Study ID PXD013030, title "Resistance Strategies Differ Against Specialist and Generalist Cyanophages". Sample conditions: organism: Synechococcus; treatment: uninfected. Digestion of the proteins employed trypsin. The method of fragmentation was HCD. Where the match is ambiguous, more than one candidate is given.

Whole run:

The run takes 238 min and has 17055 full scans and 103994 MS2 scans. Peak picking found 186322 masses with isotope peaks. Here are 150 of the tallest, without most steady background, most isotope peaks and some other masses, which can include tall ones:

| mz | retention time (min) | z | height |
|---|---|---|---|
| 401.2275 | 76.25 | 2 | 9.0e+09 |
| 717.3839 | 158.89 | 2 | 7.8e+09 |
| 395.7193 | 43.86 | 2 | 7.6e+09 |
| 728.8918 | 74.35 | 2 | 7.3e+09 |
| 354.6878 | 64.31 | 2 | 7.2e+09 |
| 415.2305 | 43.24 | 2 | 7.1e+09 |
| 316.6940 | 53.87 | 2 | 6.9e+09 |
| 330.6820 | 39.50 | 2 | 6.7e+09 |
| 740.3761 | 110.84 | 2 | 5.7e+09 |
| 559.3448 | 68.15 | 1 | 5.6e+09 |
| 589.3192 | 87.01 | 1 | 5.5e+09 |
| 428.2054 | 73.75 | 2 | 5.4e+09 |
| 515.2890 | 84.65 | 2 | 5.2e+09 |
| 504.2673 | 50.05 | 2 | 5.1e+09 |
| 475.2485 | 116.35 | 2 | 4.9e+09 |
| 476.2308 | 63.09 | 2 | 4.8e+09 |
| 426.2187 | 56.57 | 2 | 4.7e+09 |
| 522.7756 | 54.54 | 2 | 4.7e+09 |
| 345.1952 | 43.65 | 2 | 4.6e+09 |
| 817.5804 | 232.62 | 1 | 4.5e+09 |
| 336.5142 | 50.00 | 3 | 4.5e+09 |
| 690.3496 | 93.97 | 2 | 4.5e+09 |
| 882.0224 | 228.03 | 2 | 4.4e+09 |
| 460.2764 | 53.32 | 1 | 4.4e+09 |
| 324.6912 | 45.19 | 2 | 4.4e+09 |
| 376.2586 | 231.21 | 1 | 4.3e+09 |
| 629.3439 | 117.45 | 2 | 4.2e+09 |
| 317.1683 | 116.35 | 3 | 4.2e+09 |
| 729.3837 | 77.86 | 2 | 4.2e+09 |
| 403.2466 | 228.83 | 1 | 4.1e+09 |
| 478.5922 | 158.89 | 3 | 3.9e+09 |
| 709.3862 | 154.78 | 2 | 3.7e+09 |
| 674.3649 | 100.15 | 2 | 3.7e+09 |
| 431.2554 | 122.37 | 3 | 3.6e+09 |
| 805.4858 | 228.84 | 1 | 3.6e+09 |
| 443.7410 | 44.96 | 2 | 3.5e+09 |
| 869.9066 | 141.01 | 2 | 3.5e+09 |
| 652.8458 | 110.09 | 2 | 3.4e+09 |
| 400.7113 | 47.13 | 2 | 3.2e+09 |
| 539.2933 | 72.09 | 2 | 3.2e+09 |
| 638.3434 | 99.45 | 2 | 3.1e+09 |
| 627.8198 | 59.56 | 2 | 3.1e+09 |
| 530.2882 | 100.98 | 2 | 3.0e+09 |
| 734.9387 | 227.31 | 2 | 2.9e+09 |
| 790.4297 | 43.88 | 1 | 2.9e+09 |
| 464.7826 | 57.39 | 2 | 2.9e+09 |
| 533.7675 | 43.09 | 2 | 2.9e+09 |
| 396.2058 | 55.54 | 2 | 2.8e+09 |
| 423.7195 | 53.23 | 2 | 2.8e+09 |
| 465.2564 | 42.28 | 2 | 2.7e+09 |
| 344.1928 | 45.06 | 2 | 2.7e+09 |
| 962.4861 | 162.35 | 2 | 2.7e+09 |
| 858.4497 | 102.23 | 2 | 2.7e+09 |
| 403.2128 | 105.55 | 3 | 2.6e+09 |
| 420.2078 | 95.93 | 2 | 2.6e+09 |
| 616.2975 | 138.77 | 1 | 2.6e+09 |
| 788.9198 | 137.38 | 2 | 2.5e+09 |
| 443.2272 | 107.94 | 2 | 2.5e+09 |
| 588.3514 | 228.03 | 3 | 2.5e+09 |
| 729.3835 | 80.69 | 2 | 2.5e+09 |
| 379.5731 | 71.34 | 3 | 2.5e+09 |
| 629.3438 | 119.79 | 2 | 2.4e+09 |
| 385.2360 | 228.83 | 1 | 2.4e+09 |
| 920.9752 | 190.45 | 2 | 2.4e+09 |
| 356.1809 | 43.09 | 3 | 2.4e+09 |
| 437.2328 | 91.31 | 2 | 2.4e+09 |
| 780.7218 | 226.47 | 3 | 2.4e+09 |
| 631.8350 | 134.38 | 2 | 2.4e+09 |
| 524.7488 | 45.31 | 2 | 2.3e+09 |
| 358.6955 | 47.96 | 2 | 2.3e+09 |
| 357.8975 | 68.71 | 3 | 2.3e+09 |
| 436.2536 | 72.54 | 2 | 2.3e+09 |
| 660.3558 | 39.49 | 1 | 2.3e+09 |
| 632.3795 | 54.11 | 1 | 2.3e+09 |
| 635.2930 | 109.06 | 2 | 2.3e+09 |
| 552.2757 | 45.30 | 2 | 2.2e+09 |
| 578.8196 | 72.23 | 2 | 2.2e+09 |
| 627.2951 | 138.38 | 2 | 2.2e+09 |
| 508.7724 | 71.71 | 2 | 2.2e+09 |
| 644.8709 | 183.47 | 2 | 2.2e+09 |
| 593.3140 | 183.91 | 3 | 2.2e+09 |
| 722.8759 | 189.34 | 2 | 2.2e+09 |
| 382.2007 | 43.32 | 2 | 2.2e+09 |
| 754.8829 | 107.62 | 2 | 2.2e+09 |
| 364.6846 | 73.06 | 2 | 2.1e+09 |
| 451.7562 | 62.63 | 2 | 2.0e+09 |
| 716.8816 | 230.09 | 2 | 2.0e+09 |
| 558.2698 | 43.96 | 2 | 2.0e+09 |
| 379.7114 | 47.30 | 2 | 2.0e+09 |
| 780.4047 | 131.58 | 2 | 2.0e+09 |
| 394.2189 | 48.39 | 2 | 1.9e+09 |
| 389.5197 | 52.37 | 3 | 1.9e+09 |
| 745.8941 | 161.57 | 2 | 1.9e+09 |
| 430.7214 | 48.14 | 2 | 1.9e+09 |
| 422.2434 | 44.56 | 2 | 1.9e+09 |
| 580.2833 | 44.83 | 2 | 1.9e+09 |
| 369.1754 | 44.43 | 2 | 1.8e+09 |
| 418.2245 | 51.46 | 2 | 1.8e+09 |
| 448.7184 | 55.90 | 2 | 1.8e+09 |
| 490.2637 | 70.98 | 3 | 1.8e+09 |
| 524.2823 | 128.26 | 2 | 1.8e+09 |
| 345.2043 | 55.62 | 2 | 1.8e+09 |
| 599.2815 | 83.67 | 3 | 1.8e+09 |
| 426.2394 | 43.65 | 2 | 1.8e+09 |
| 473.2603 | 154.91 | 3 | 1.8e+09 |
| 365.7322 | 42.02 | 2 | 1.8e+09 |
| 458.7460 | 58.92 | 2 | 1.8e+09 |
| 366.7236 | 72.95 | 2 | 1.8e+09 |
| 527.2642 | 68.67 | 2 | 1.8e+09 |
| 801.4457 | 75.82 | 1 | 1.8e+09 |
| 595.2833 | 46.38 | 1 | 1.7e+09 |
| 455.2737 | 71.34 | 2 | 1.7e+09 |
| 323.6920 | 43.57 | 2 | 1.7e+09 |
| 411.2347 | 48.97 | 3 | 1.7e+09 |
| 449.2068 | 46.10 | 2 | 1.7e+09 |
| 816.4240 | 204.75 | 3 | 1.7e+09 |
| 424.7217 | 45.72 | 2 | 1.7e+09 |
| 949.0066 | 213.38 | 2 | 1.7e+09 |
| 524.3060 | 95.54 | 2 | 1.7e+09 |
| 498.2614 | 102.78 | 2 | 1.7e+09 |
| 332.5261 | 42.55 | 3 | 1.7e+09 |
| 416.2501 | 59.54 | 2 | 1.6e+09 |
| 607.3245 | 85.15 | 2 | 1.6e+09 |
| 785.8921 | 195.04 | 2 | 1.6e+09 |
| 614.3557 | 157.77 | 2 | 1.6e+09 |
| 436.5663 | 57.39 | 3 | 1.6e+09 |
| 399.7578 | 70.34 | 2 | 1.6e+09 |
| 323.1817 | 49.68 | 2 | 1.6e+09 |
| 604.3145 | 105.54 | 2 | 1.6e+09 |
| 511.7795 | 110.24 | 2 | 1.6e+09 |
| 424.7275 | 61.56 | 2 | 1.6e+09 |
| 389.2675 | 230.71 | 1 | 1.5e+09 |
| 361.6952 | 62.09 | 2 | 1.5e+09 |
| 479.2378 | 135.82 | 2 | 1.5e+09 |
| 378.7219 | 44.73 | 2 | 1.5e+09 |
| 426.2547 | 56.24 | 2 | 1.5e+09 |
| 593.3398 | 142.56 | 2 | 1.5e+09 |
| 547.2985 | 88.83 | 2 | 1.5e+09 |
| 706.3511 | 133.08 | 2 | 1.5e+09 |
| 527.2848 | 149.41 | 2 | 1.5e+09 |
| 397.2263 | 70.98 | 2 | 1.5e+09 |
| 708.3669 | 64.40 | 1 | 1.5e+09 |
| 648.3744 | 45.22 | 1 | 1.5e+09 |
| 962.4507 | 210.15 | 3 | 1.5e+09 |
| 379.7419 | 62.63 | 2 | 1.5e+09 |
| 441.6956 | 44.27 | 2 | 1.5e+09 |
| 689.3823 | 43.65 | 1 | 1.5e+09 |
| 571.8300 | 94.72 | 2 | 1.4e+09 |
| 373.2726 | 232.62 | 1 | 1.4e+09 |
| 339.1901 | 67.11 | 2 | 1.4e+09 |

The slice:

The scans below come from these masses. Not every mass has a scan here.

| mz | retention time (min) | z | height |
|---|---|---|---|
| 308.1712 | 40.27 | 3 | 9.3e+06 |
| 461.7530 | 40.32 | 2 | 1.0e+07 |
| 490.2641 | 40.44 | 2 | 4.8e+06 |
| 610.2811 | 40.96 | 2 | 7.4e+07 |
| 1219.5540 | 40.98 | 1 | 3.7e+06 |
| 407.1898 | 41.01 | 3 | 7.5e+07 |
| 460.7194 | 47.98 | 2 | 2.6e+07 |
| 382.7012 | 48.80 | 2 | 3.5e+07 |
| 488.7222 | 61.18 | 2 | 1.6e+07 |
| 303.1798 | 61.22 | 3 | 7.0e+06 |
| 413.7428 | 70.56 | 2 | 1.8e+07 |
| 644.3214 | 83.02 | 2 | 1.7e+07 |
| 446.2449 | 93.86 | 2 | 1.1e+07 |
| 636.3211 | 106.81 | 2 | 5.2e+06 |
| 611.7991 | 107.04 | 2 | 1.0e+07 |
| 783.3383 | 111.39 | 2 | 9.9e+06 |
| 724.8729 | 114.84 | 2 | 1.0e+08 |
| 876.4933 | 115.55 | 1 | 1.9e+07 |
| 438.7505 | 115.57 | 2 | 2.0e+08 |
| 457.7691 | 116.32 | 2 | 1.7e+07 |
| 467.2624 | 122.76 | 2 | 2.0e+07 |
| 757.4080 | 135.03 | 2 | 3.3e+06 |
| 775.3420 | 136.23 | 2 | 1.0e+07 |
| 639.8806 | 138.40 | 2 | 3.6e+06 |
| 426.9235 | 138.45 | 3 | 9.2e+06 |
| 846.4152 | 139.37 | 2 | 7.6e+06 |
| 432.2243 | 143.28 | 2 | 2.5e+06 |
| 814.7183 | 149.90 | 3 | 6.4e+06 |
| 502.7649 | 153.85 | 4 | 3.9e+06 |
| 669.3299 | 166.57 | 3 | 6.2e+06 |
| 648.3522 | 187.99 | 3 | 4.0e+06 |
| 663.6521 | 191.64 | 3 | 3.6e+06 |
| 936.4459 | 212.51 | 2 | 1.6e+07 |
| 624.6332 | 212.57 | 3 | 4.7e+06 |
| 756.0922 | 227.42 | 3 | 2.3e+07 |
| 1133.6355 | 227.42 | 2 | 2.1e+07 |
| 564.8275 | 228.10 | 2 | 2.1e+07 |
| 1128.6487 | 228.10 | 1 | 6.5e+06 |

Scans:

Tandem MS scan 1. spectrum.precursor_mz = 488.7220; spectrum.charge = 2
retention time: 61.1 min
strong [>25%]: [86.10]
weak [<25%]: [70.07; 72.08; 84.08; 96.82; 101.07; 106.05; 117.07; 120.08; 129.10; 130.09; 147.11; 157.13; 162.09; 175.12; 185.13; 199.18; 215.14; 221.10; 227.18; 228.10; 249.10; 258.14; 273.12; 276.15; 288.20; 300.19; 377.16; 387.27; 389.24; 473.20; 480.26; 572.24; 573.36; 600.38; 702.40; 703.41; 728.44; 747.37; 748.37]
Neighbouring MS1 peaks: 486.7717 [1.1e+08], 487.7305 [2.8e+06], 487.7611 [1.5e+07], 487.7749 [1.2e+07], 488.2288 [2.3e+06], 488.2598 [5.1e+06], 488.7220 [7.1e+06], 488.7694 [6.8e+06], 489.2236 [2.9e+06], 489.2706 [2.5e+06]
Labelled peaks: y1+ +S at 106.05, b2+ +LA at 185.13, a2+ at 157.13, imm. L/I at 86.10, imm. F at 120.08
Best candidate: LAESHFADS (confidence 0.90)

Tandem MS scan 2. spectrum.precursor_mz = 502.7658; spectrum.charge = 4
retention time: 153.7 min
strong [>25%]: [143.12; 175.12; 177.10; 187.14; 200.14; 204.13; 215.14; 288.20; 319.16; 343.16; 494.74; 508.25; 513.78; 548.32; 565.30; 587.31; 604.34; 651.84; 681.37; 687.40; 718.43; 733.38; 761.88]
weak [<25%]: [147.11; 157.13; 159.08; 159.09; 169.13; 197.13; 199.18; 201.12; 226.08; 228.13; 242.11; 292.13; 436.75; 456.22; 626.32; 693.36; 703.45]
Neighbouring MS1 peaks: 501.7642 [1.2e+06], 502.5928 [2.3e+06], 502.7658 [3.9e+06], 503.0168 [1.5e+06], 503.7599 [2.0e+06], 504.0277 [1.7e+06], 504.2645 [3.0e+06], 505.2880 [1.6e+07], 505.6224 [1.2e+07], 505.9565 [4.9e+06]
Labelled peaks: y1+ +K at 147.11, y2+ +G at 204.13, y3+ +N[Deamidated] at 319.16, y4+ +H at 456.22, y6+ +AV at 626.32, y14++ at 761.88, y14+++ at 508.25, b2+ +AS at 159.08, y11-H2O++ at 565.30, b3-H2O+ at 242.11
Best candidate: ASTILPMM[Oxidation]IGHTIAVHN[Deamidated]GK (confidence 0.45) or ASTILPM[Oxidation]MIGHTIAVHN[Deamidated]GK (confidence 0.35) or another sequence or form (confidence 0.20)
The peaks do not settle the modification site.

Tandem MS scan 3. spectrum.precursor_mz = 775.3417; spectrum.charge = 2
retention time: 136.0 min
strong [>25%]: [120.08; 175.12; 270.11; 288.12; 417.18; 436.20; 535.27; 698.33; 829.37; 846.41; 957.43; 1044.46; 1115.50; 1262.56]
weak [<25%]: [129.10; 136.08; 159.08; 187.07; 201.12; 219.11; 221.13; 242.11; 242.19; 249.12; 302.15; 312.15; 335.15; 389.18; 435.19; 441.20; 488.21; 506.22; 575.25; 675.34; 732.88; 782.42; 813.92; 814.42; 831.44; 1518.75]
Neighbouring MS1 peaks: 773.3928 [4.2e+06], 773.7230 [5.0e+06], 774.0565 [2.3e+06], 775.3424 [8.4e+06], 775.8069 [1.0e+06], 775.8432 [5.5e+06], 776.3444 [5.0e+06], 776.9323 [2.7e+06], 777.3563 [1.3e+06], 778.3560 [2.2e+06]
Labelled peaks: y1+ +R at 175.12, y2+ +C[Carbamidomethyl] at 335.15, y3+ +T at 436.20, y4+ +V at 535.27, y5+ +Y at 698.33, y6+ +M at 829.37, y7+ +Q at 957.43, y8+ +S at 1044.46, y9+ +A at 1115.50, y10+ +F at 1262.56, b2+ +DA at 187.07, b3+ +T at 288.12, b4+ +F at 435.19, b5+ +A at 506.22, b3-H2O+ at 270.11, b4-H2O+ at 417.18, b5-H2O+ at 488.21, b6-H2O+ at 575.25, a2+ at 159.08, internal VT at 201.12, internal FA at 219.11, internal TF-CO at 221.13, internal TF at 249.12, imm. F at 120.08, imm. Y at 136.08
Best candidate: DATFASQMYVTC[Carbamidomethyl]R (confidence 0.99)

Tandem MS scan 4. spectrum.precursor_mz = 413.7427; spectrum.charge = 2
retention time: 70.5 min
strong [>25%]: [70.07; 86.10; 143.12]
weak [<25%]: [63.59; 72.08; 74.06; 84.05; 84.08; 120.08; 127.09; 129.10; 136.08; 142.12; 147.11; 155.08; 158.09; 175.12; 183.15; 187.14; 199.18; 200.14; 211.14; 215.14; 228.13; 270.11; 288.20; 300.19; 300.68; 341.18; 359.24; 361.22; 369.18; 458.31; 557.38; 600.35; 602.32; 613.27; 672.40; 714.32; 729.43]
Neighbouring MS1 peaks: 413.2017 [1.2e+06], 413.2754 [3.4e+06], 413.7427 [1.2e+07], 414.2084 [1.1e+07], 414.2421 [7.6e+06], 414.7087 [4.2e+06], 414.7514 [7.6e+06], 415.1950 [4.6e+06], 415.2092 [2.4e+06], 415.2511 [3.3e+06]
Labelled peaks: y1+ +R at 175.12, y2+ +I at 288.20, y3+ +A at 359.24, y4+ +V at 458.31, y5+ +V at 557.38, y6+ +D at 672.40, y7+ +G at 729.43, b2+ +PG at 155.08, b3+ +D at 270.11, b4+ +V at 369.18, y1-NH3+ at 158.09, a2+ at 127.09, a4+ at 341.18, imm. P at 70.07, imm. V at 72.08, imm. L/I at 86.10
Best candidate: PGDVVAIR (confidence 0.99)

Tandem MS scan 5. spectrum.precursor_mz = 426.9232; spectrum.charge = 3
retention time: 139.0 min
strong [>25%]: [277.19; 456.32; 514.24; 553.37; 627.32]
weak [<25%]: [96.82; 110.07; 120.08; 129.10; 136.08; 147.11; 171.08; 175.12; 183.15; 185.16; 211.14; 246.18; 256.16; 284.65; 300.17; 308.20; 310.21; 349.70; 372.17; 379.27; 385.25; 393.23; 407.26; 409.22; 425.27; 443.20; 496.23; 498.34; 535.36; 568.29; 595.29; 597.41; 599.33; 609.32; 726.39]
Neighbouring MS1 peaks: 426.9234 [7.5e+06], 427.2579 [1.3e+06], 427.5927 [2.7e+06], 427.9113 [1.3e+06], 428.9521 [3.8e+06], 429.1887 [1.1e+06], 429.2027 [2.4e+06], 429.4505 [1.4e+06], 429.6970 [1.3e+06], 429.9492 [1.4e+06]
Labelled peaks: y1+ +K at 147.11, y2+ +V at 246.18, y4+ +PL at 456.32, y5+ +P at 553.37, y5++ at 277.19, b3+ +SFH at 372.17, b4+ +A at 443.20, b5+ +A at 514.24, b6+ +L at 627.32, b7+ +V at 726.39, y1-H2O+ at 129.10, b5-H2O+ at 496.23, b6-H2O+ at 609.32, a6+ at 599.33, internal PL-CO at 183.15, internal PL at 211.14, internal AAL at 256.16, internal PPL at 308.20, internal LVP at 310.21, internal HAAL at 393.23, internal LVPP at 407.26, imm. H at 110.07, imm. F at 120.08
Best candidate: SFHAALVPPLVK (confidence 0.99)

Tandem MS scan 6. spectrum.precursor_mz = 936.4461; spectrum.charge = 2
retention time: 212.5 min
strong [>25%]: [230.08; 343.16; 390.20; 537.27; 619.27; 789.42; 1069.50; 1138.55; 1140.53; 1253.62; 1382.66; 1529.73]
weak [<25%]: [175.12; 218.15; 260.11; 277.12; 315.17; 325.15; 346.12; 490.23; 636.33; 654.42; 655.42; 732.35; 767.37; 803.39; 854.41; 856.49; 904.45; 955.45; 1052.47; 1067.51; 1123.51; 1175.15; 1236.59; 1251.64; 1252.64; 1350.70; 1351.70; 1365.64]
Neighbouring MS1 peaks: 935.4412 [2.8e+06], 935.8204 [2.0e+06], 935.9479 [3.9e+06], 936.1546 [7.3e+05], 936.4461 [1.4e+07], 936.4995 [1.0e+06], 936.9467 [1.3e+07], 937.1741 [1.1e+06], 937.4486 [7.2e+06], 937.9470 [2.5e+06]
Labelled peaks: y2+ +AK at 218.15, y4+ +GD at 390.20, y5+ +F at 537.27, y6+ +V at 636.33, y7+ +M at 767.37, y8+ +S at 854.41, y9+ +T at 955.45, y10+ +N at 1069.50, y11+ +A at 1140.53, y12+ +L at 1253.62, y13+ +E at 1382.66, y14+ +F at 1529.73, b2+ +ND at 230.08, b3+ +L at 343.16, b4+ +F at 490.23, b5+ +E at 619.27, b6+ +L at 732.35, b7+ +A at 803.39, y10-NH3+ at 1052.47, y11-NH3+ at 1123.51, y12-NH3+ at 1236.59, y13-NH3+ at 1365.64, b3-H2O+ at 325.15, internal FE at 277.12
Best candidate: NDLFELANTSMVFGDAK (confidence 0.99)

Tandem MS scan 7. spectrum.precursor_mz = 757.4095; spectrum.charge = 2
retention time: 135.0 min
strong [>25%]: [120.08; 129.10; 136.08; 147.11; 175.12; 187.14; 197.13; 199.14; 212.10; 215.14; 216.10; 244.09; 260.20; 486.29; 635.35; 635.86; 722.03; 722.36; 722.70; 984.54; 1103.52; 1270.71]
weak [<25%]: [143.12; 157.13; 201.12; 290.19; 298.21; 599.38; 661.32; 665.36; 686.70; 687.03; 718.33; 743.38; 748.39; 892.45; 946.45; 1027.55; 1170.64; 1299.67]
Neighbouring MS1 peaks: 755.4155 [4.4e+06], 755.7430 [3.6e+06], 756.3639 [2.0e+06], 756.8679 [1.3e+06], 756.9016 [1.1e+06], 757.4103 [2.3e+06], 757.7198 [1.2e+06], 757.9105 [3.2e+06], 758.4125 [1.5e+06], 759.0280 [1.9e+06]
Labelled peaks: y1+ +K at 147.11, y2+ +I at 260.20, y4+ +PE at 486.29, y5+ +L at 599.38, y8+ +EQQ at 984.54, y10+ +SV at 1170.64, y11+ +E at 1299.67, b2+ +LT at 215.14, y1-H2O+ at 129.10, b2-H2O+ at 197.13, a2+ at 187.14
Best candidate: LTESVEQQLPEIK (confidence 0.99)

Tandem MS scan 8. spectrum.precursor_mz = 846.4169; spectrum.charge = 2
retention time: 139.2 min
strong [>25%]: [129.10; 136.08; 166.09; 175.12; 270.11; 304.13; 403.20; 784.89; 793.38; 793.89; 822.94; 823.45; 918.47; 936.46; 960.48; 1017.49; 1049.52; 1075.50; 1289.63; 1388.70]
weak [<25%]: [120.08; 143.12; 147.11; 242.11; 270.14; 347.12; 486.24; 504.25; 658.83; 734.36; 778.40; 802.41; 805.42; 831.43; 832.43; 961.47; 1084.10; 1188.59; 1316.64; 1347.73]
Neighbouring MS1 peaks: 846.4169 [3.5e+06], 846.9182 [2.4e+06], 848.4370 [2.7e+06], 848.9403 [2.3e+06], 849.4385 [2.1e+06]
Labelled peaks: y1+ +R at 175.12, y8+ at 802.41, y10+ +GT at 960.48, y11+ +D at 1075.50, y12+ +I at 1188.59, y13+ +T at 1289.63, y14+ +V at 1388.70, b2+ +[Carbamidomethyl]-VM[Oxidation] at 304.13, b3+ +V at 403.20, b4+ +T at 504.25, b4-H2O+ at 486.24, a1+ at 129.10
Best candidate: [Carbamidomethyl]-VM[Oxidation]VTIDGTGVGDDALR (confidence 0.40) or another sequence or form (confidence 0.60)

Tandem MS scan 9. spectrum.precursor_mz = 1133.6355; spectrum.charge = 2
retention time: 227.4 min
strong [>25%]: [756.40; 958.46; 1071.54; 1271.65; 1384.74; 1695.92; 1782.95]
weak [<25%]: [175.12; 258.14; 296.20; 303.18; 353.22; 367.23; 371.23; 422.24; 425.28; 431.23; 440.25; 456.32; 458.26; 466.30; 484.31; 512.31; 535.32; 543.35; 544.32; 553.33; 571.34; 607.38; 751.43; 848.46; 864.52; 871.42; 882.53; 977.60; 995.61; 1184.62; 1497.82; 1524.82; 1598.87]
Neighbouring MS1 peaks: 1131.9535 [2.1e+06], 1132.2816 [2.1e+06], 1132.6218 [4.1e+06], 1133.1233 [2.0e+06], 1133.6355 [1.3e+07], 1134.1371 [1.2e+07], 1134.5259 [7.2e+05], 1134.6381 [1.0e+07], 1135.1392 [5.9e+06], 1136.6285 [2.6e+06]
Labelled peaks: y1+ +R at 175.12, y2+ +Q at 303.18, y3+ +Q at 431.23, y4+ +L at 544.32, y6+ +PD at 756.40, y7+ +D at 871.42, y8+ +S at 958.46, y9+ +L at 1071.54, y10+ +L at 1184.62, y11+ +S at 1271.65, y12+ +L at 1384.74, y13+ +L at 1497.82, y14+ +T at 1598.87, y15+ +P at 1695.92, y15++ at 848.46, y16+ +S at 1782.95, b4+ at 371.23, b5+ +L at 484.31, b6+ +S at 571.34, b9+ +PTL at 882.53, b10+ +L at 995.61, b3-H2O+ at 296.20, b4-H2O+ at 353.22, b5-H2O+ at 466.30, b6-H2O+ at 553.33, b8-H2O+ at 751.43, b9-H2O+ at 864.52, b10-H2O+ at 977.60, a5+ at 456.32, a6+ at 543.35, internal TVG at 258.14, internal PTLL at 425.28, internal PTLLS at 512.31
Best candidate: LTVGLSPTLLSLLSDPDLQQR (confidence 0.99)

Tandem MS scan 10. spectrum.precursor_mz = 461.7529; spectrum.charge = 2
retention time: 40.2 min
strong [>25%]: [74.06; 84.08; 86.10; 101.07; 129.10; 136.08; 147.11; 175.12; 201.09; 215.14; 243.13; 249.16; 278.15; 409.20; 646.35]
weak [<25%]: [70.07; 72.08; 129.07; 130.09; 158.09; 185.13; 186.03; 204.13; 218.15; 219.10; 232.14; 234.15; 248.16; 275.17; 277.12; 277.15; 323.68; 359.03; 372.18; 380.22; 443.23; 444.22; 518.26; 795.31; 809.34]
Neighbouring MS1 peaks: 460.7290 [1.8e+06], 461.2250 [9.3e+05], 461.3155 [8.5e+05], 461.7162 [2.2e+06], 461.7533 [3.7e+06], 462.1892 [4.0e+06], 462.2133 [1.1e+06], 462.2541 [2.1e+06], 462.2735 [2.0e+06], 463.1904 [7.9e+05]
Labelled peaks: y1+ +K at 147.11, y2+ +G at 204.13, y3+ +A at 275.17, y5+ +NE at 518.26, y6+ +K at 646.35, y6++ at 323.68, y7++ +I at 380.22, b2+ +YI at 277.15, y1-H2O+ at 129.10, y1-NH3+ at 130.09, a2+ at 249.16, internal KNEA at 443.23, imm. K-NH3 at 84.08, imm. L/I at 86.10, imm. Y at 136.08
Best candidate: YIKNEAGK (confidence 0.99)

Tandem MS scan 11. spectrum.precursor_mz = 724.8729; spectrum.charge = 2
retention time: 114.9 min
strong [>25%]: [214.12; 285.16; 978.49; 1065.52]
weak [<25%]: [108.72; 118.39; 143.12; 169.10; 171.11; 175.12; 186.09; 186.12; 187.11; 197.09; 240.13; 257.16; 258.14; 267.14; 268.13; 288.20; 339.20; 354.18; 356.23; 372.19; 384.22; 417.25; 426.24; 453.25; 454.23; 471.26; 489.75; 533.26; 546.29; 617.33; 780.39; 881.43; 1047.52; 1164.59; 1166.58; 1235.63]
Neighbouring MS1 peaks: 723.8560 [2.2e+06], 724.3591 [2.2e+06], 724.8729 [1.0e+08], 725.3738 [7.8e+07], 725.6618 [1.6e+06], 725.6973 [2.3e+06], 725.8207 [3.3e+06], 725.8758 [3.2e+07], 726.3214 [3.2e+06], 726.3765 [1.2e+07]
Labelled peaks: y1+ +R at 175.12, y2+ +I at 288.20, y3+ +E at 417.25, y4+ +E at 546.29, y5+ +A at 617.33, y6+ +Y at 780.39, y7+ +T at 881.43, y8+ +P at 978.49, y8++ at 489.75, y9+ +S at 1065.52, y9++ at 533.26, y10+ +V at 1164.59, y11+ +A at 1235.63, b2+ +VN at 214.12, b3+ +A at 285.16, b4+ +V at 384.22, b5+ +S at 471.26, y9-H2O+ at 1047.52, b2-NH3+ at 197.09, b3-H2O+ at 267.14, b3-NH3+ at 268.13, b5-H2O+ at 453.25, b5-NH3+ at 454.23, a2+ at 186.12, a3+ at 257.16, a4+ at 356.23, internal AV-CO at 143.12, internal VS-H2O at 169.10, internal AV at 171.11, internal NA at 186.09, internal VS at 187.11, internal AVS-H2O at 240.13, internal AVS at 258.14, internal NAVS at 372.19
Best candidate: VNAVSPTYAEEIR (confidence 0.99)

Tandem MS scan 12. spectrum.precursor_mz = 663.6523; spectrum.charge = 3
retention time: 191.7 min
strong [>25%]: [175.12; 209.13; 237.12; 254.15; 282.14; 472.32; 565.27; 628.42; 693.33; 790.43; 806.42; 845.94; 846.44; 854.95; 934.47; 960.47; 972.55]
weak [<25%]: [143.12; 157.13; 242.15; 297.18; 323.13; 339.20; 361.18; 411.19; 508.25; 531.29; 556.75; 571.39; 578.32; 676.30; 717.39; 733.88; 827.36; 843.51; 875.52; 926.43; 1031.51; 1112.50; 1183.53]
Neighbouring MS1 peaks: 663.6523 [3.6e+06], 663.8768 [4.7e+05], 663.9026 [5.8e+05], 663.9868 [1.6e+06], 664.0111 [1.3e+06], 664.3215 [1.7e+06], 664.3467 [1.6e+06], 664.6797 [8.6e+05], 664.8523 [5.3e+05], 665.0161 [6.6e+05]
Labelled peaks: y1+ +R at 175.12, y3+ +GE at 361.18, y4+ +F at 508.25, y5+ +G at 565.27, y6+ +Q at 693.33, y7+ +L at 806.42, y9+ +GA at 934.47, b3+ +[Gln->pyro-Glu]-QPN at 323.13, b7+ at 827.36, b8+ +V at 926.43, b10+ +EG at 1112.50, b10++ at 556.75, b11+ +A at 1183.53, y6-NH3+ at 676.30, internal LQ at 242.15
Best candidate: [Gln->pyro-Glu]-QPNFDKNVEGALQGFGER (confidence 0.99)

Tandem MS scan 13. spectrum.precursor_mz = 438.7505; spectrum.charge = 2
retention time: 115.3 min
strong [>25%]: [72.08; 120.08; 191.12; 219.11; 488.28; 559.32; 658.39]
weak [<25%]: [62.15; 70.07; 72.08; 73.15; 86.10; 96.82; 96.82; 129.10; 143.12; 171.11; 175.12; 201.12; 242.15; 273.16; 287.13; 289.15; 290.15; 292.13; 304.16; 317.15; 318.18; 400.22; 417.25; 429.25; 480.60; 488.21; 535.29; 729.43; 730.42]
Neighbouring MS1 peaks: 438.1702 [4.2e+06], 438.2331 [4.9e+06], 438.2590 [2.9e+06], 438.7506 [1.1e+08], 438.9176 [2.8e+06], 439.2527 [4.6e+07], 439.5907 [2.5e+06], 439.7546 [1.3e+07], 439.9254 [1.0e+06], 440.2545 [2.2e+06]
Labelled peaks: y1+ +R at 175.12, y2+ +E at 304.16, y3+ +L at 417.25, y4+ +A at 488.28, y5+ +A at 559.32, y6+ +V at 658.39, y7+ +A at 729.43, b2+ +FA at 219.11, b3+ +V at 318.18, y2-NH3+ at 287.13, y3-NH3+ at 400.22, a2+ at 191.12, internal AV-CO at 143.12, internal AV at 171.11, internal AVA at 242.15, imm. V at 72.08, imm. L/I at 86.10, imm. F at 120.08
Best candidate: FAVAALER (confidence 0.99)

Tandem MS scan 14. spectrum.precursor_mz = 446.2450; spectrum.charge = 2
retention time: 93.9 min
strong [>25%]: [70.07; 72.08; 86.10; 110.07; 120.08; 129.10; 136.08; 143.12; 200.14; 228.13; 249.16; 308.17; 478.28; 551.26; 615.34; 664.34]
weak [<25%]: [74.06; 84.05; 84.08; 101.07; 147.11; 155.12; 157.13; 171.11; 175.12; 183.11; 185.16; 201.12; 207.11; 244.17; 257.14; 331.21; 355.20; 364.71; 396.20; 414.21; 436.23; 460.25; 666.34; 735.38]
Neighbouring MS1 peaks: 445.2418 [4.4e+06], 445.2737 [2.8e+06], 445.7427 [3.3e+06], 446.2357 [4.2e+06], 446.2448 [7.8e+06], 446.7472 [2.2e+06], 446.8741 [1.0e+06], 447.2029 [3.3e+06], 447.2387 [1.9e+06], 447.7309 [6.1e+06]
Labelled peaks: y1+ +R at 175.12, y3+ +GV at 331.21, y4+ +F at 478.28, y5+ +H at 615.34, y5++ at 308.17, y6++ +L at 364.71, b3+ +YLH at 414.21, b3-H2O+ at 396.20, a2+ at 249.16, imm. V at 72.08, imm. L/I at 86.10, imm. H at 110.07, imm. F at 120.08, imm. Y at 136.08
Best candidate: YLHFGVR (confidence 0.99)

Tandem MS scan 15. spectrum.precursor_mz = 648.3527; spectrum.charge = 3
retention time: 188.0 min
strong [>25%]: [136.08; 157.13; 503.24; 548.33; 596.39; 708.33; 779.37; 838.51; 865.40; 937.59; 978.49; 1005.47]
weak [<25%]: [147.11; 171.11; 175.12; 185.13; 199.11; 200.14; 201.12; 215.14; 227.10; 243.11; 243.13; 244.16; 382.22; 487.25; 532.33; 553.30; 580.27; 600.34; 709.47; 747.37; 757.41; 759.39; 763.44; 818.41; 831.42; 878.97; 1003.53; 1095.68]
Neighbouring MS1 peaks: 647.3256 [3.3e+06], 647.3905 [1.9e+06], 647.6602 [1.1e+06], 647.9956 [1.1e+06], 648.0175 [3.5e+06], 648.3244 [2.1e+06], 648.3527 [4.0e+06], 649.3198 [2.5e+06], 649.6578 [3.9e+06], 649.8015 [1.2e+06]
Labelled peaks: y1+ +R at 175.12, y7+ at 779.37, y9+ +PE at 1005.47, y9++ at 503.24, b6+ at 596.39, b7+ +L at 709.47, b8+ +E at 838.51, b9+ +V at 937.59
Best candidate: RAAALLLEVPEMASSVER via the M+1 peak (confidence 0.90)

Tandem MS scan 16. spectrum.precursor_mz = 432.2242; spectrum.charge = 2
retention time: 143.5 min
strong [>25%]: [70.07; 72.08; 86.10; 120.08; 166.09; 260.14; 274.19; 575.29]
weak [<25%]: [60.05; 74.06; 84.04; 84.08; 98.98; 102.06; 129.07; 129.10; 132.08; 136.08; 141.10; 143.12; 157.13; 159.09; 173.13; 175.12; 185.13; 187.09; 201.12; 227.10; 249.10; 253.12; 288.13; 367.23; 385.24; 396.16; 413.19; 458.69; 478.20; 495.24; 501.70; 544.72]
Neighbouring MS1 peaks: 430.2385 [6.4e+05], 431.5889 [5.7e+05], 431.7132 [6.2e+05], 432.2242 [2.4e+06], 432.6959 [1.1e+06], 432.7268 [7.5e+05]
Labelled peaks: y1+ +F at 166.09, y2+ +S at 253.12, b3+ +QHF at 413.19, b2-NH3+ at 249.10, b3-NH3+ at 396.16, b4-NH3+ at 495.24, imm. S at 60.05, imm. V at 72.08, imm. Q-NH3 at 84.04, imm. F at 120.08
Best candidate: QHFVVSF (confidence 0.85) or another sequence or form (confidence 0.15)

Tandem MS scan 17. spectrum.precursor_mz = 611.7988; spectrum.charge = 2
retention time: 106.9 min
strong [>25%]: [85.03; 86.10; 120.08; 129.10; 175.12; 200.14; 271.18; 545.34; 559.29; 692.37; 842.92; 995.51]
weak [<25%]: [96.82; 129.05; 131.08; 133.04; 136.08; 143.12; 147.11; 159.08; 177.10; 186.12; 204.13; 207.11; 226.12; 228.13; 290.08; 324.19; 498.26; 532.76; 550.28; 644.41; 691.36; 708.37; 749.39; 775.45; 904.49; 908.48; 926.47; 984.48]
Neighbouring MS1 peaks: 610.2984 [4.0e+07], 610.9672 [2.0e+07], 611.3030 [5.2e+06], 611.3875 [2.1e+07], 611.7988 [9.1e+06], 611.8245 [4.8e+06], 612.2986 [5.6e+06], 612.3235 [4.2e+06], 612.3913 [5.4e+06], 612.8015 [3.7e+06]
Labelled peaks: y1+ +R at 175.12, y5+ at 545.34, y6+ +V at 644.41, y7+ +M at 775.45, y8+ +E at 904.49, y9++ +C[Carbamidomethyl] at 532.76, b2+ +SA at 159.08, a2+ at 131.08, imm. C(cam) at 133.04
Best candidate: SAC[Carbamidomethyl]EMVTVAVR (confidence 0.99)

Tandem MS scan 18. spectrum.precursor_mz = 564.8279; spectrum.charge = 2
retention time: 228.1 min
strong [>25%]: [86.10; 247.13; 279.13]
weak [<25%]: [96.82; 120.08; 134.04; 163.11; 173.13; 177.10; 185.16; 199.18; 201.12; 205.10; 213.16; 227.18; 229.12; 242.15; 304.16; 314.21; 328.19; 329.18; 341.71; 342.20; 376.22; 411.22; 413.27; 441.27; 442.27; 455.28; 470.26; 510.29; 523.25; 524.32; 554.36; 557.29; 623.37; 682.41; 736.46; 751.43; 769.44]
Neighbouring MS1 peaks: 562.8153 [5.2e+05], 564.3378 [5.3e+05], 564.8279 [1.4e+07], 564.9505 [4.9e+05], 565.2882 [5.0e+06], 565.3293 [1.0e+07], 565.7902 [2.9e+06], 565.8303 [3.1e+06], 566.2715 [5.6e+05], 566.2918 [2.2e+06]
Labelled peaks: y1+ +D at 134.04, y2+ +L at 247.13, b2+ +LV at 213.16, b3+ +D at 328.19, b4+ +L at 441.27, b5+ +L at 554.36, b6+ +Q at 682.41, b7+ +S at 769.44, y2-H2O+ at 229.12, y3-H2O+ at 342.20, y5-H2O+ at 557.29, b7-H2O+ at 751.43, a2+ at 185.16, a4+ at 413.27, internal SL-CO at 173.13, internal LL-CO at 199.18, internal SL at 201.12, internal LL at 227.18, internal LQ at 242.15, internal SLL at 314.21, internal LQS at 329.18, internal LLQS at 442.27, internal DLLQ at 470.26, imm. L/I at 86.10
Best candidate: LVDLLQSLLD (confidence 0.99)

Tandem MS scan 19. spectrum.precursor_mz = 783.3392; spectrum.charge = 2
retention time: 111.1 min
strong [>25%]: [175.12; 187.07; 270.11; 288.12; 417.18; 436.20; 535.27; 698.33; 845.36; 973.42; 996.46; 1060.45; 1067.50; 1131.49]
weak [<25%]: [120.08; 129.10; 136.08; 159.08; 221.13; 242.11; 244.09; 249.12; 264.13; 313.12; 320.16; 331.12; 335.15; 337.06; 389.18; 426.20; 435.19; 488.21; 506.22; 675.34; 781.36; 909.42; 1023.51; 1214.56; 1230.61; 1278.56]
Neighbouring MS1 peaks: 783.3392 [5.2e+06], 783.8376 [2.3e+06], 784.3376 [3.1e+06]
Against scan 3, the neutral mass is about 16.00 Da heavier. The peaks in common include that scan's b3+, b4+, b5+, y1+, y2+, y3+, y4+ and y5+. Moved by the same mass: scan 3's y6+ to 845.36, y7+ to 973.42, y8+ to 1060.45, y9+ to 1131.49, y10+ to 1278.56.
Labelled peaks: y1+ +R at 175.12, y2+ +C[Carbamidomethyl] at 335.15, y3+ +T at 436.20, y4+ +V at 535.27, y5+ +Y at 698.33, y6+ +M[Oxidation] at 845.36, y7+ +Q at 973.42, y8+ +S at 1060.45, y9+ +A at 1131.49, y10+ +F at 1278.56, b2+ +DA at 187.07, b3+ +T at 288.12, b4+ +F at 435.19, b5+ +A at 506.22, y6-CH4SO+ at 781.36, y7-CH4SO+ at 909.42, y8-CH4SO+ at 996.46, y10-CH4SO+ at 1214.56, b3-H2O+ at 270.11, b4-H2O+ at 417.18, b5-H2O+ at 488.21, a2+ at 159.08, internal TF-CO at 221.13, internal TF at 249.12, internal ATF at 320.16, imm. F at 120.08, imm. Y at 136.08
Best candidate: DATFASQM[Oxidation]YVTC[Carbamidomethyl]R (confidence 0.99)

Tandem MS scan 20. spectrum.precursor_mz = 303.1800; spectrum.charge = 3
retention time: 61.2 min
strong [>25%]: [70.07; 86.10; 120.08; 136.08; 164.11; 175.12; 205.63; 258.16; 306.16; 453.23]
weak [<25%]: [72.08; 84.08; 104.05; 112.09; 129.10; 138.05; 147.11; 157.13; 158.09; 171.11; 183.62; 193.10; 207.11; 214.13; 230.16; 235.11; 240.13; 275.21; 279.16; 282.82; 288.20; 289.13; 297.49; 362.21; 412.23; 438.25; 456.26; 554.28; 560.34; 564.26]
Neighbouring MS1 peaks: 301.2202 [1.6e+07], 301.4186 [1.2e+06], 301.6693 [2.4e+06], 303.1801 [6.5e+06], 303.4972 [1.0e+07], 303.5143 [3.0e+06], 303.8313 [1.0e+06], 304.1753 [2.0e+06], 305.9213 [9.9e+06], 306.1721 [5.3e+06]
Labelled peaks: y1+ +K at 147.11, y2+ +K at 275.21, y5+ +GLD at 560.34, y6++ +Y at 362.21, y1-H2O+ at 129.10, a2+ at 157.13, imm. K-NH3 at 84.08, imm. L/I at 86.10, imm. Y at 136.08
Best candidate: LAYGLDKK (confidence 0.60) or another sequence or form (confidence 0.40)

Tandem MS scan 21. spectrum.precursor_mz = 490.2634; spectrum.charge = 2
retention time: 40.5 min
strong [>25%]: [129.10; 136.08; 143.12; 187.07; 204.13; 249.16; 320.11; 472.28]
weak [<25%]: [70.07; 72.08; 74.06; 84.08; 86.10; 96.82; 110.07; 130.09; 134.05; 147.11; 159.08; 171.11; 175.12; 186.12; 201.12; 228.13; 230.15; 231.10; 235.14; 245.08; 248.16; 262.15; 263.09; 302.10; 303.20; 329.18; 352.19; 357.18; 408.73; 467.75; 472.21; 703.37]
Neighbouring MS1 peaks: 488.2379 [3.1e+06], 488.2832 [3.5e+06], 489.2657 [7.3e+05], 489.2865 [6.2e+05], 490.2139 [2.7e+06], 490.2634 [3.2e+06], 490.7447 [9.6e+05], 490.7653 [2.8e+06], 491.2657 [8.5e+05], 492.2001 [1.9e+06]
Compared with scan 10, the neutral mass is about 57.02 Da heavier. Shared peaks include scan 10's y1+ and y2+. Shifted by that mass, divided by the ion's charge: scan 10's y6+ to 703.37, y6++ to 352.19, y7++ to 408.73.
Labelled peaks: y1+ +K at 147.11, y2+ +G at 204.13, y6+ at 703.37, y6++ at 352.19, y7++ +I at 408.73, y1-H2O+ at 129.10, y1-NH3+ at 130.09, y2-H2O+ at 186.12, a2+ at 249.16, imm. K-NH3 at 84.08, imm. L/I at 86.10, imm. Y at 136.08
Best candidate: YIK[Carbamidomethyl]NEAGK (confidence 0.55) or YIKNE[Carbamidomethyl]AGK (confidence 0.20) or another sequence or form (confidence 0.25)
The peaks do not settle the modification site.

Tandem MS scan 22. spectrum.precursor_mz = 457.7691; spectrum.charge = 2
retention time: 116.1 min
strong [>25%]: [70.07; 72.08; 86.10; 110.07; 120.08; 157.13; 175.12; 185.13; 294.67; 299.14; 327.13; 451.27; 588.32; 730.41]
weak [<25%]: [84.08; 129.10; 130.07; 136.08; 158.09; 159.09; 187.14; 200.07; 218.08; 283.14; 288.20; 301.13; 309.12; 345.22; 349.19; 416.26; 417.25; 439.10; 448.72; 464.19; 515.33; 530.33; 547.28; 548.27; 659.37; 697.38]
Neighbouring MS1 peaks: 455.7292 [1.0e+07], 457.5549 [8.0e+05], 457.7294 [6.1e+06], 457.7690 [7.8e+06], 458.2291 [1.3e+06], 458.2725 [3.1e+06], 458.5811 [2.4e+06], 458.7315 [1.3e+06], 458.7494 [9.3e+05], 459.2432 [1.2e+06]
Labelled peaks: y1+ +R at 175.12, y2+ +I at 288.20, y3+ +E at 417.25, y4+ +L at 530.33, y5+ +E at 659.37, y6+ +A at 730.41, b2+ +AL at 185.13, y1-NH3+ at 158.09, a2+ at 157.13, imm. L/I at 86.10
Best candidate: ALAELEIR (confidence 0.99)

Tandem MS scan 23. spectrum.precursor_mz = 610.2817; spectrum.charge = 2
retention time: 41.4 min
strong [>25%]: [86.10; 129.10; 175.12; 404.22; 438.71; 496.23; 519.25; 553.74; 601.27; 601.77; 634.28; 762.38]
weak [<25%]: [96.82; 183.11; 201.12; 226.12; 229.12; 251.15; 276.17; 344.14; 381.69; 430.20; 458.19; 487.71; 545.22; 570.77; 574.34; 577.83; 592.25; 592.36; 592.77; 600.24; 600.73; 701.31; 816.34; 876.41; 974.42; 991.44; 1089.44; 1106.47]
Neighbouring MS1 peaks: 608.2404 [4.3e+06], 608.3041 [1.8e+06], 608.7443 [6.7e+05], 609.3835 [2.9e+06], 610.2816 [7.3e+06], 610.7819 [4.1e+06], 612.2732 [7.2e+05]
Labelled peaks: y1+ +R at 175.12, y2+ +T at 276.17, y3+ +Q at 404.22, y4+ +D at 519.25, y5+ +D at 634.28, y6+ +K at 762.38, y6++ at 381.69, y7+ +N at 876.41, y7++ at 438.71, y8+ +D at 991.44, y8++ at 496.23, y9+ +D at 1106.47, y9++ at 553.74, b2+ +LD at 229.12, b3+ +D at 344.14, b4+ +N at 458.19, b6+ +KD at 701.31, b7+ +D at 816.34, y7-NH3++ at 430.20, y8-NH3+ at 974.42, y8-NH3++ at 487.71, y9-NH3+ at 1089.44, y9-NH3++ at 545.22, a2+ at 201.12, precursor-H2O++ at 601.27, precursor-NH3++ at 601.77, imm. L/I at 86.10
Best candidate: LDDNKDDQTR (confidence 0.99)

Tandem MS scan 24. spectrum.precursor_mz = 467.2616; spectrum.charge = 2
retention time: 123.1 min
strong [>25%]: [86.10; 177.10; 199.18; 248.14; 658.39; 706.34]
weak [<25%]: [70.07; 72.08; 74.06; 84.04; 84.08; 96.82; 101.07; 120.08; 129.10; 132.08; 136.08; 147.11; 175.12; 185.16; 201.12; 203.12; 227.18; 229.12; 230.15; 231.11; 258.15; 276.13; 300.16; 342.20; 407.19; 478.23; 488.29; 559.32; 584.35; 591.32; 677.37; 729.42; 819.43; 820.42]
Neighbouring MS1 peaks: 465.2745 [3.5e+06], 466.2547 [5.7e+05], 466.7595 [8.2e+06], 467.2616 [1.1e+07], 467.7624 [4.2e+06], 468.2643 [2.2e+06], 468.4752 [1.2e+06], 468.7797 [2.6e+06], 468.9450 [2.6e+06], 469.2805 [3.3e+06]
Relative to scan 13, this peptide measures about 57.02 Da heavier. Shared peaks include that scan's y1+, y4+, y5+, y6+ and y7+. Shifted by that mass: scan 13's b2+ to 276.13.
Labelled peaks: y1+ +R at 175.12, y4+ +ALE at 488.29, y5+ +A at 559.32, y6+ +V at 658.39, y7+ +A at 729.42, b2+ +[Carbamidomethyl]-FA at 276.13, a1+ at 177.10, a2+ at 248.14, imm. V at 72.08, imm. E-H2O at 84.04, imm. L/I at 86.10, imm. F at 120.08
Best candidate: [Carbamidomethyl]-FAVAALER (confidence 0.85) or another sequence or form (confidence 0.15)
Apparently also in the isolation window: LLDLAMEK/2 at m/z 466.76, with y1+ at 147.11, b2+ at 227.18, b3+ at 342.20, y3+ at 407.19, y4+ at 478.23, y5+ at 591.32, y6+ at 706.34, y7+ at 819.43

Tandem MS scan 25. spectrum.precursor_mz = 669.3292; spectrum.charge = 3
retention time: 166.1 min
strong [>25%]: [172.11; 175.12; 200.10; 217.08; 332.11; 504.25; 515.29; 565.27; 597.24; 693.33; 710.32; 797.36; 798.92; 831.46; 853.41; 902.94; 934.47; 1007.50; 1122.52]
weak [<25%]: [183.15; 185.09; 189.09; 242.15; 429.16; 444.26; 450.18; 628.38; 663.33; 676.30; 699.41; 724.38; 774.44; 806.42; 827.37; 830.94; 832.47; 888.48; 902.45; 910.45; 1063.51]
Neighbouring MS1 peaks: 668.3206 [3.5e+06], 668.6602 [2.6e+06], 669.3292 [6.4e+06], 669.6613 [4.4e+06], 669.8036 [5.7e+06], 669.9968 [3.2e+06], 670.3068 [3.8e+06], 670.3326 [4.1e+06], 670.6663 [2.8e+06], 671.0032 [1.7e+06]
Against scan 12, the neutral mass is about 17.03 Da heavier. The peaks in common include that scan's y1+, y5+, y6+, y7+ and y9+.
Labelled peaks: y1+ +R at 175.12, y5+ at 565.27, y6+ +Q at 693.33, y7+ +L at 806.42, y9+ +GA at 934.47, y10+ +E at 1063.51, y6-NH3+ at 676.30, b7-NH3+ at 827.37, precursor-H2O+++ at 663.33, internal GAL at 242.15
Best candidate: QPNFDKNVEGALQGFGER (confidence 0.90)

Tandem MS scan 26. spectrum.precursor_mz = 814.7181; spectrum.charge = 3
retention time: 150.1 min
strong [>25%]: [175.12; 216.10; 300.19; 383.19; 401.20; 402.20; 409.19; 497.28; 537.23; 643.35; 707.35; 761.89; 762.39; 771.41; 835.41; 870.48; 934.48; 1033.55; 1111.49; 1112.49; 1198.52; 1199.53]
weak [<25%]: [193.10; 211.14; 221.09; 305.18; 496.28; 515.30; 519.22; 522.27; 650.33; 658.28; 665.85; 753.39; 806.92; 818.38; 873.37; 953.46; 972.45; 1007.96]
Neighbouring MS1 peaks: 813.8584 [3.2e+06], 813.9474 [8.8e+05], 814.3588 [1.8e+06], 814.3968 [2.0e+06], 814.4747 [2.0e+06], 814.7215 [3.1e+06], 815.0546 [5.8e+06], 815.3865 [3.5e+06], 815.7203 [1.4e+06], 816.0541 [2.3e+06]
Labelled peaks: y1+ +R at 175.12, y3+ +SM[Oxidation] at 409.19, y4+ +I at 522.27, y5+ +Q at 650.33, y6+ +G at 707.35, y7+ +Q at 835.41, y8+ +V at 934.48, y9+ +V at 1033.55, y17++ at 953.46, b2+ +GY at 221.09, b5+ +SQT at 537.23, y6-CH4SO+ at 643.35, y7-CH4SO+ at 771.41, y7-NH3+ at 818.38, y8-CH4SO+ at 870.48, b5-H2O+ at 519.22, a2+ at 193.10, internal SQ at 216.10, internal SLEA at 401.20, internal PC[Carbamidomethyl]SLEA at 658.28
Best candidate: GYSQTPC[Carbamidomethyl]SLEASQVVQGQISM[Oxidation]R (confidence 0.90)

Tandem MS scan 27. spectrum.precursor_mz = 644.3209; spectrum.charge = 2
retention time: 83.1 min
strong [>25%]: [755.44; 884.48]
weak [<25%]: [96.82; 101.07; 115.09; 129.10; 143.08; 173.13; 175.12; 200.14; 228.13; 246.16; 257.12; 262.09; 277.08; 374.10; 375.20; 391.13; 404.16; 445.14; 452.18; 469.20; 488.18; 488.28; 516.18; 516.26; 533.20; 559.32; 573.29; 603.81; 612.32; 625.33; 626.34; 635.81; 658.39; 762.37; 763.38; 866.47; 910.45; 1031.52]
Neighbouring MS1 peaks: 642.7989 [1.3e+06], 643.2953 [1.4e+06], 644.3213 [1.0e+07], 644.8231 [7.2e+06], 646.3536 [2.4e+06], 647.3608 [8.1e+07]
Labelled peaks: y1+ +R at 175.12, y2+ +A at 246.16, y3+ +E at 375.20, y4+ +L at 488.28, y5+ +A at 559.32, y6+ +V at 658.39, y7+ +P at 755.44, y8+ +E at 884.48, y9+ +M[Oxidation] at 1031.52, y9++ at 516.26, y10++ +N at 573.29, b2+ +AA at 143.08, b3+ +N at 257.12, b4+ +M[Oxidation] at 404.16, b5+ +E at 533.20, y8-H2O+ at 866.47, b5-CH4SO+ at 469.20, b5-NH3+ at 516.18, a2+ at 115.09, precursor-CH4SO++ at 612.32, precursor-NH3++ at 635.81, internal NM[Oxidation] at 262.09, internal M[Oxidation]E at 277.08, internal NM[Oxidation]E at 391.13, internal NM[Oxidation]EP at 488.18
Best candidate: AANM[Oxidation]EPVALEAR (confidence 0.99)

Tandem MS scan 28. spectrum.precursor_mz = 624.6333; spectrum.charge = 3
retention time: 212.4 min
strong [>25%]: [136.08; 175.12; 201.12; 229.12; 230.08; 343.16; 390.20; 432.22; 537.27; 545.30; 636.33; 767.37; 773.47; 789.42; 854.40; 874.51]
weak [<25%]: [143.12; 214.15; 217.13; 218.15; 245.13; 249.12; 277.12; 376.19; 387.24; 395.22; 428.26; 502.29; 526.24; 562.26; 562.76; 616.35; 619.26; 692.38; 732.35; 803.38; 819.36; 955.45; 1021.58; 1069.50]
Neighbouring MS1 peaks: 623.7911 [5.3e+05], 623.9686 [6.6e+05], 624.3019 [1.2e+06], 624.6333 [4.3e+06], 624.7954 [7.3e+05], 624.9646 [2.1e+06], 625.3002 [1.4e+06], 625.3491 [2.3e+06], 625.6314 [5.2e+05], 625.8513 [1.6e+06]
The same neutral mass as scan 6, in a different charge state and at about the same time. Shared peaks include that scan's y2+, y4+, y5+, y6+, y7+, y8+, y9+ and y10+.
Labelled peaks: y2+ +AK at 218.15, y4+ +GD at 390.20, y5+ +F at 537.27, y6+ +V at 636.33, y7+ +M at 767.37, y8+ +S at 854.40, y9+ +T at 955.45, y10+ +N at 1069.50, b2+ +ND at 230.08, b3+ +L at 343.16, b6+ +FEL at 732.35, y2-NH3+ at 201.12, y10-H2O++ at 526.24, y11-NH3++ at 562.26, y11-NH3++ isotope at 562.76
Best candidate: NDLFELANTSMVFGDAK (confidence 0.99)
Apparently also in the isolation window: DLFTPVFAIAR/2 at m/z 625.35, with y1+ at 175.12, b2+ at 229.12, b3+ at 376.19, y7+ at 773.47, y8+ at 874.51, y9+ at 1021.58

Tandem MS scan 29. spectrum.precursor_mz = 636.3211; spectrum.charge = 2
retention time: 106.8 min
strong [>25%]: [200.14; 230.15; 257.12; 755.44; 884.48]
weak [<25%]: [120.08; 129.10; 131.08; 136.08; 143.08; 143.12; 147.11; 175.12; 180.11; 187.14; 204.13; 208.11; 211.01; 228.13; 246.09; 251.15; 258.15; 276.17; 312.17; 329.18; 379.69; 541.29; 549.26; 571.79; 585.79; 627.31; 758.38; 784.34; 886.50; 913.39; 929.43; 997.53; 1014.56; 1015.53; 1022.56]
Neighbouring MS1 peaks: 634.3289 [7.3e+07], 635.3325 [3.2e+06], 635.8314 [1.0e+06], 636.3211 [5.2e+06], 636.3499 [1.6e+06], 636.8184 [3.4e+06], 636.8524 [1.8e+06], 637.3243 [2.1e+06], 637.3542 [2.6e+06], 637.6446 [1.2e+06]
Against scan 27, this peptide measures about 16.00 Da lighter. The peaks in common include that scan's b2+, b3+, y1+, y7+ and y8+.
Labelled peaks: y1+ +R at 175.12, y7+ at 755.44, y8+ +E at 884.48, b2+ +AA at 143.08, b3+ +N at 257.12, precursor-H2O++ at 627.31
Best candidate: AANMEPVALEAR (confidence 0.90)

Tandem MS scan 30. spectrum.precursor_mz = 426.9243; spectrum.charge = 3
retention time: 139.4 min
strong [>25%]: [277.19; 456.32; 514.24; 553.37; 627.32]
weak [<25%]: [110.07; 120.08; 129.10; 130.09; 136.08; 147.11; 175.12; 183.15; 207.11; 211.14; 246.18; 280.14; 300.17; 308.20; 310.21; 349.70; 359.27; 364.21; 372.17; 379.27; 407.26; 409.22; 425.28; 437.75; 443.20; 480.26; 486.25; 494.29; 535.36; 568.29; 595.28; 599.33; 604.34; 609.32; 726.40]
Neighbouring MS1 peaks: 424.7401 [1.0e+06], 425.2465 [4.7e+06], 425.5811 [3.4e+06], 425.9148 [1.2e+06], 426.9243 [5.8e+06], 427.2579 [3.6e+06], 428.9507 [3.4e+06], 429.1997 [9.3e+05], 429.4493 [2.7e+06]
Same precursor as scan 5 and at about the same time. The peaks in common include that scan's b5+, b6+, b7+, y1+, y2+, y4+, y5+ and y5++.
Labelled peaks: y1+ +K at 147.11, y2+ +V at 246.18, y3+ +L at 359.27, y4+ +P at 456.32, y5+ +P at 553.37, y5++ at 277.19, b3+ +SFH at 372.17, b4+ +A at 443.20, b5+ +A at 514.24, b6+ +L at 627.32, b7+ +V at 726.40, y1-H2O+ at 129.10, y1-NH3+ at 130.09, b6-H2O+ at 609.32, a2+ at 207.11, a6+ at 599.33, internal PL-CO at 183.15, internal PL at 211.14, internal HAA at 280.14, internal PPL at 308.20, internal LVP at 310.21, internal LVPP at 407.26, imm. H at 110.07, imm. F at 120.08
Best candidate: SFHAALVPPLVK (confidence 0.99)

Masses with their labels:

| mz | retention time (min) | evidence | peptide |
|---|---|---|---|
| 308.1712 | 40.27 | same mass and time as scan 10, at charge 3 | YIKNEAGK |
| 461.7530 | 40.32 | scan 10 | YIKNEAGK |
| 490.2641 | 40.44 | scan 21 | YIK[Carbamidomethyl]NEAGK (uncertain) |
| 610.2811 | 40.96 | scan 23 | LDDNKDDQTR |
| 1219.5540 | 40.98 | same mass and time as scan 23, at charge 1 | LDDNKDDQTR |
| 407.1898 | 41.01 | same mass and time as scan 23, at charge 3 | LDDNKDDQTR |
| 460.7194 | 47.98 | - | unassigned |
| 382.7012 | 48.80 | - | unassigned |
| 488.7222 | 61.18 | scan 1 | LAESHFADS |
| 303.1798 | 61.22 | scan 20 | LAYGLDKK (uncertain) |
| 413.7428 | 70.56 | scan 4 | PGDVVAIR |
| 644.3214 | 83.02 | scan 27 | AANM[Oxidation]EPVALEAR |
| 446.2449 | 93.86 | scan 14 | YLHFGVR |
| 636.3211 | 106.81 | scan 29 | AANMEPVALEAR |
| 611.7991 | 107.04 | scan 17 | SAC[Carbamidomethyl]EMVTVAVR |
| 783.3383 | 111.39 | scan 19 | DATFASQM[Oxidation]YVTC[Carbamidomethyl]R |
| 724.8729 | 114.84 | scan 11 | VNAVSPTYAEEIR |
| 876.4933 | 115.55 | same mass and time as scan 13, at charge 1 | FAVAALER |
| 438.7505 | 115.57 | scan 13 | FAVAALER |
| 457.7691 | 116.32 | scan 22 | ALAELEIR |
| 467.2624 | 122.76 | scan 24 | [Carbamidomethyl]-FAVAALER |
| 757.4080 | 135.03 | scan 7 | LTESVEQQLPEIK |
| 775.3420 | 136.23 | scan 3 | DATFASQMYVTC[Carbamidomethyl]R |
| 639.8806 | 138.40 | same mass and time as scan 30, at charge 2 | SFHAALVPPLVK |
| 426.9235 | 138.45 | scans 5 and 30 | SFHAALVPPLVK |
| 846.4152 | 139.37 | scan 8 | [Carbamidomethyl]-VM[Oxidation]VTIDGTGVGDDALR (only a guess) |
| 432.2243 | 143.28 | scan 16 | QHFVVSF |
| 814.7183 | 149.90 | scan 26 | GYSQTPC[Carbamidomethyl]SLEASQVVQGQISM[Oxidation]R |
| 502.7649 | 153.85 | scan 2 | ASTILPMM[Oxidation]IGHTIAVHN[Deamidated]GK (only a guess) |
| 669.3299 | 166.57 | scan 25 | QPNFDKNVEGALQGFGER |
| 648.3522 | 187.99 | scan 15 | RAAALLLEVPEMASSVER via the M+1 peak |
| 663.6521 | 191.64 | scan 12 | [Gln->pyro-Glu]-QPNFDKNVEGALQGFGER |
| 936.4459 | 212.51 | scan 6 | NDLFELANTSMVFGDAK |
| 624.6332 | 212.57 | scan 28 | NDLFELANTSMVFGDAK |
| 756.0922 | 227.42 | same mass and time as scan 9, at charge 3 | LTVGLSPTLLSLLSDPDLQQR |
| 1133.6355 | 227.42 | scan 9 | LTVGLSPTLLSLLSDPDLQQR |
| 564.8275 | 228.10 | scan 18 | LVDLLQSLLD |
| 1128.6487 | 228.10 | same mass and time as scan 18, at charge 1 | LVDLLQSLLD |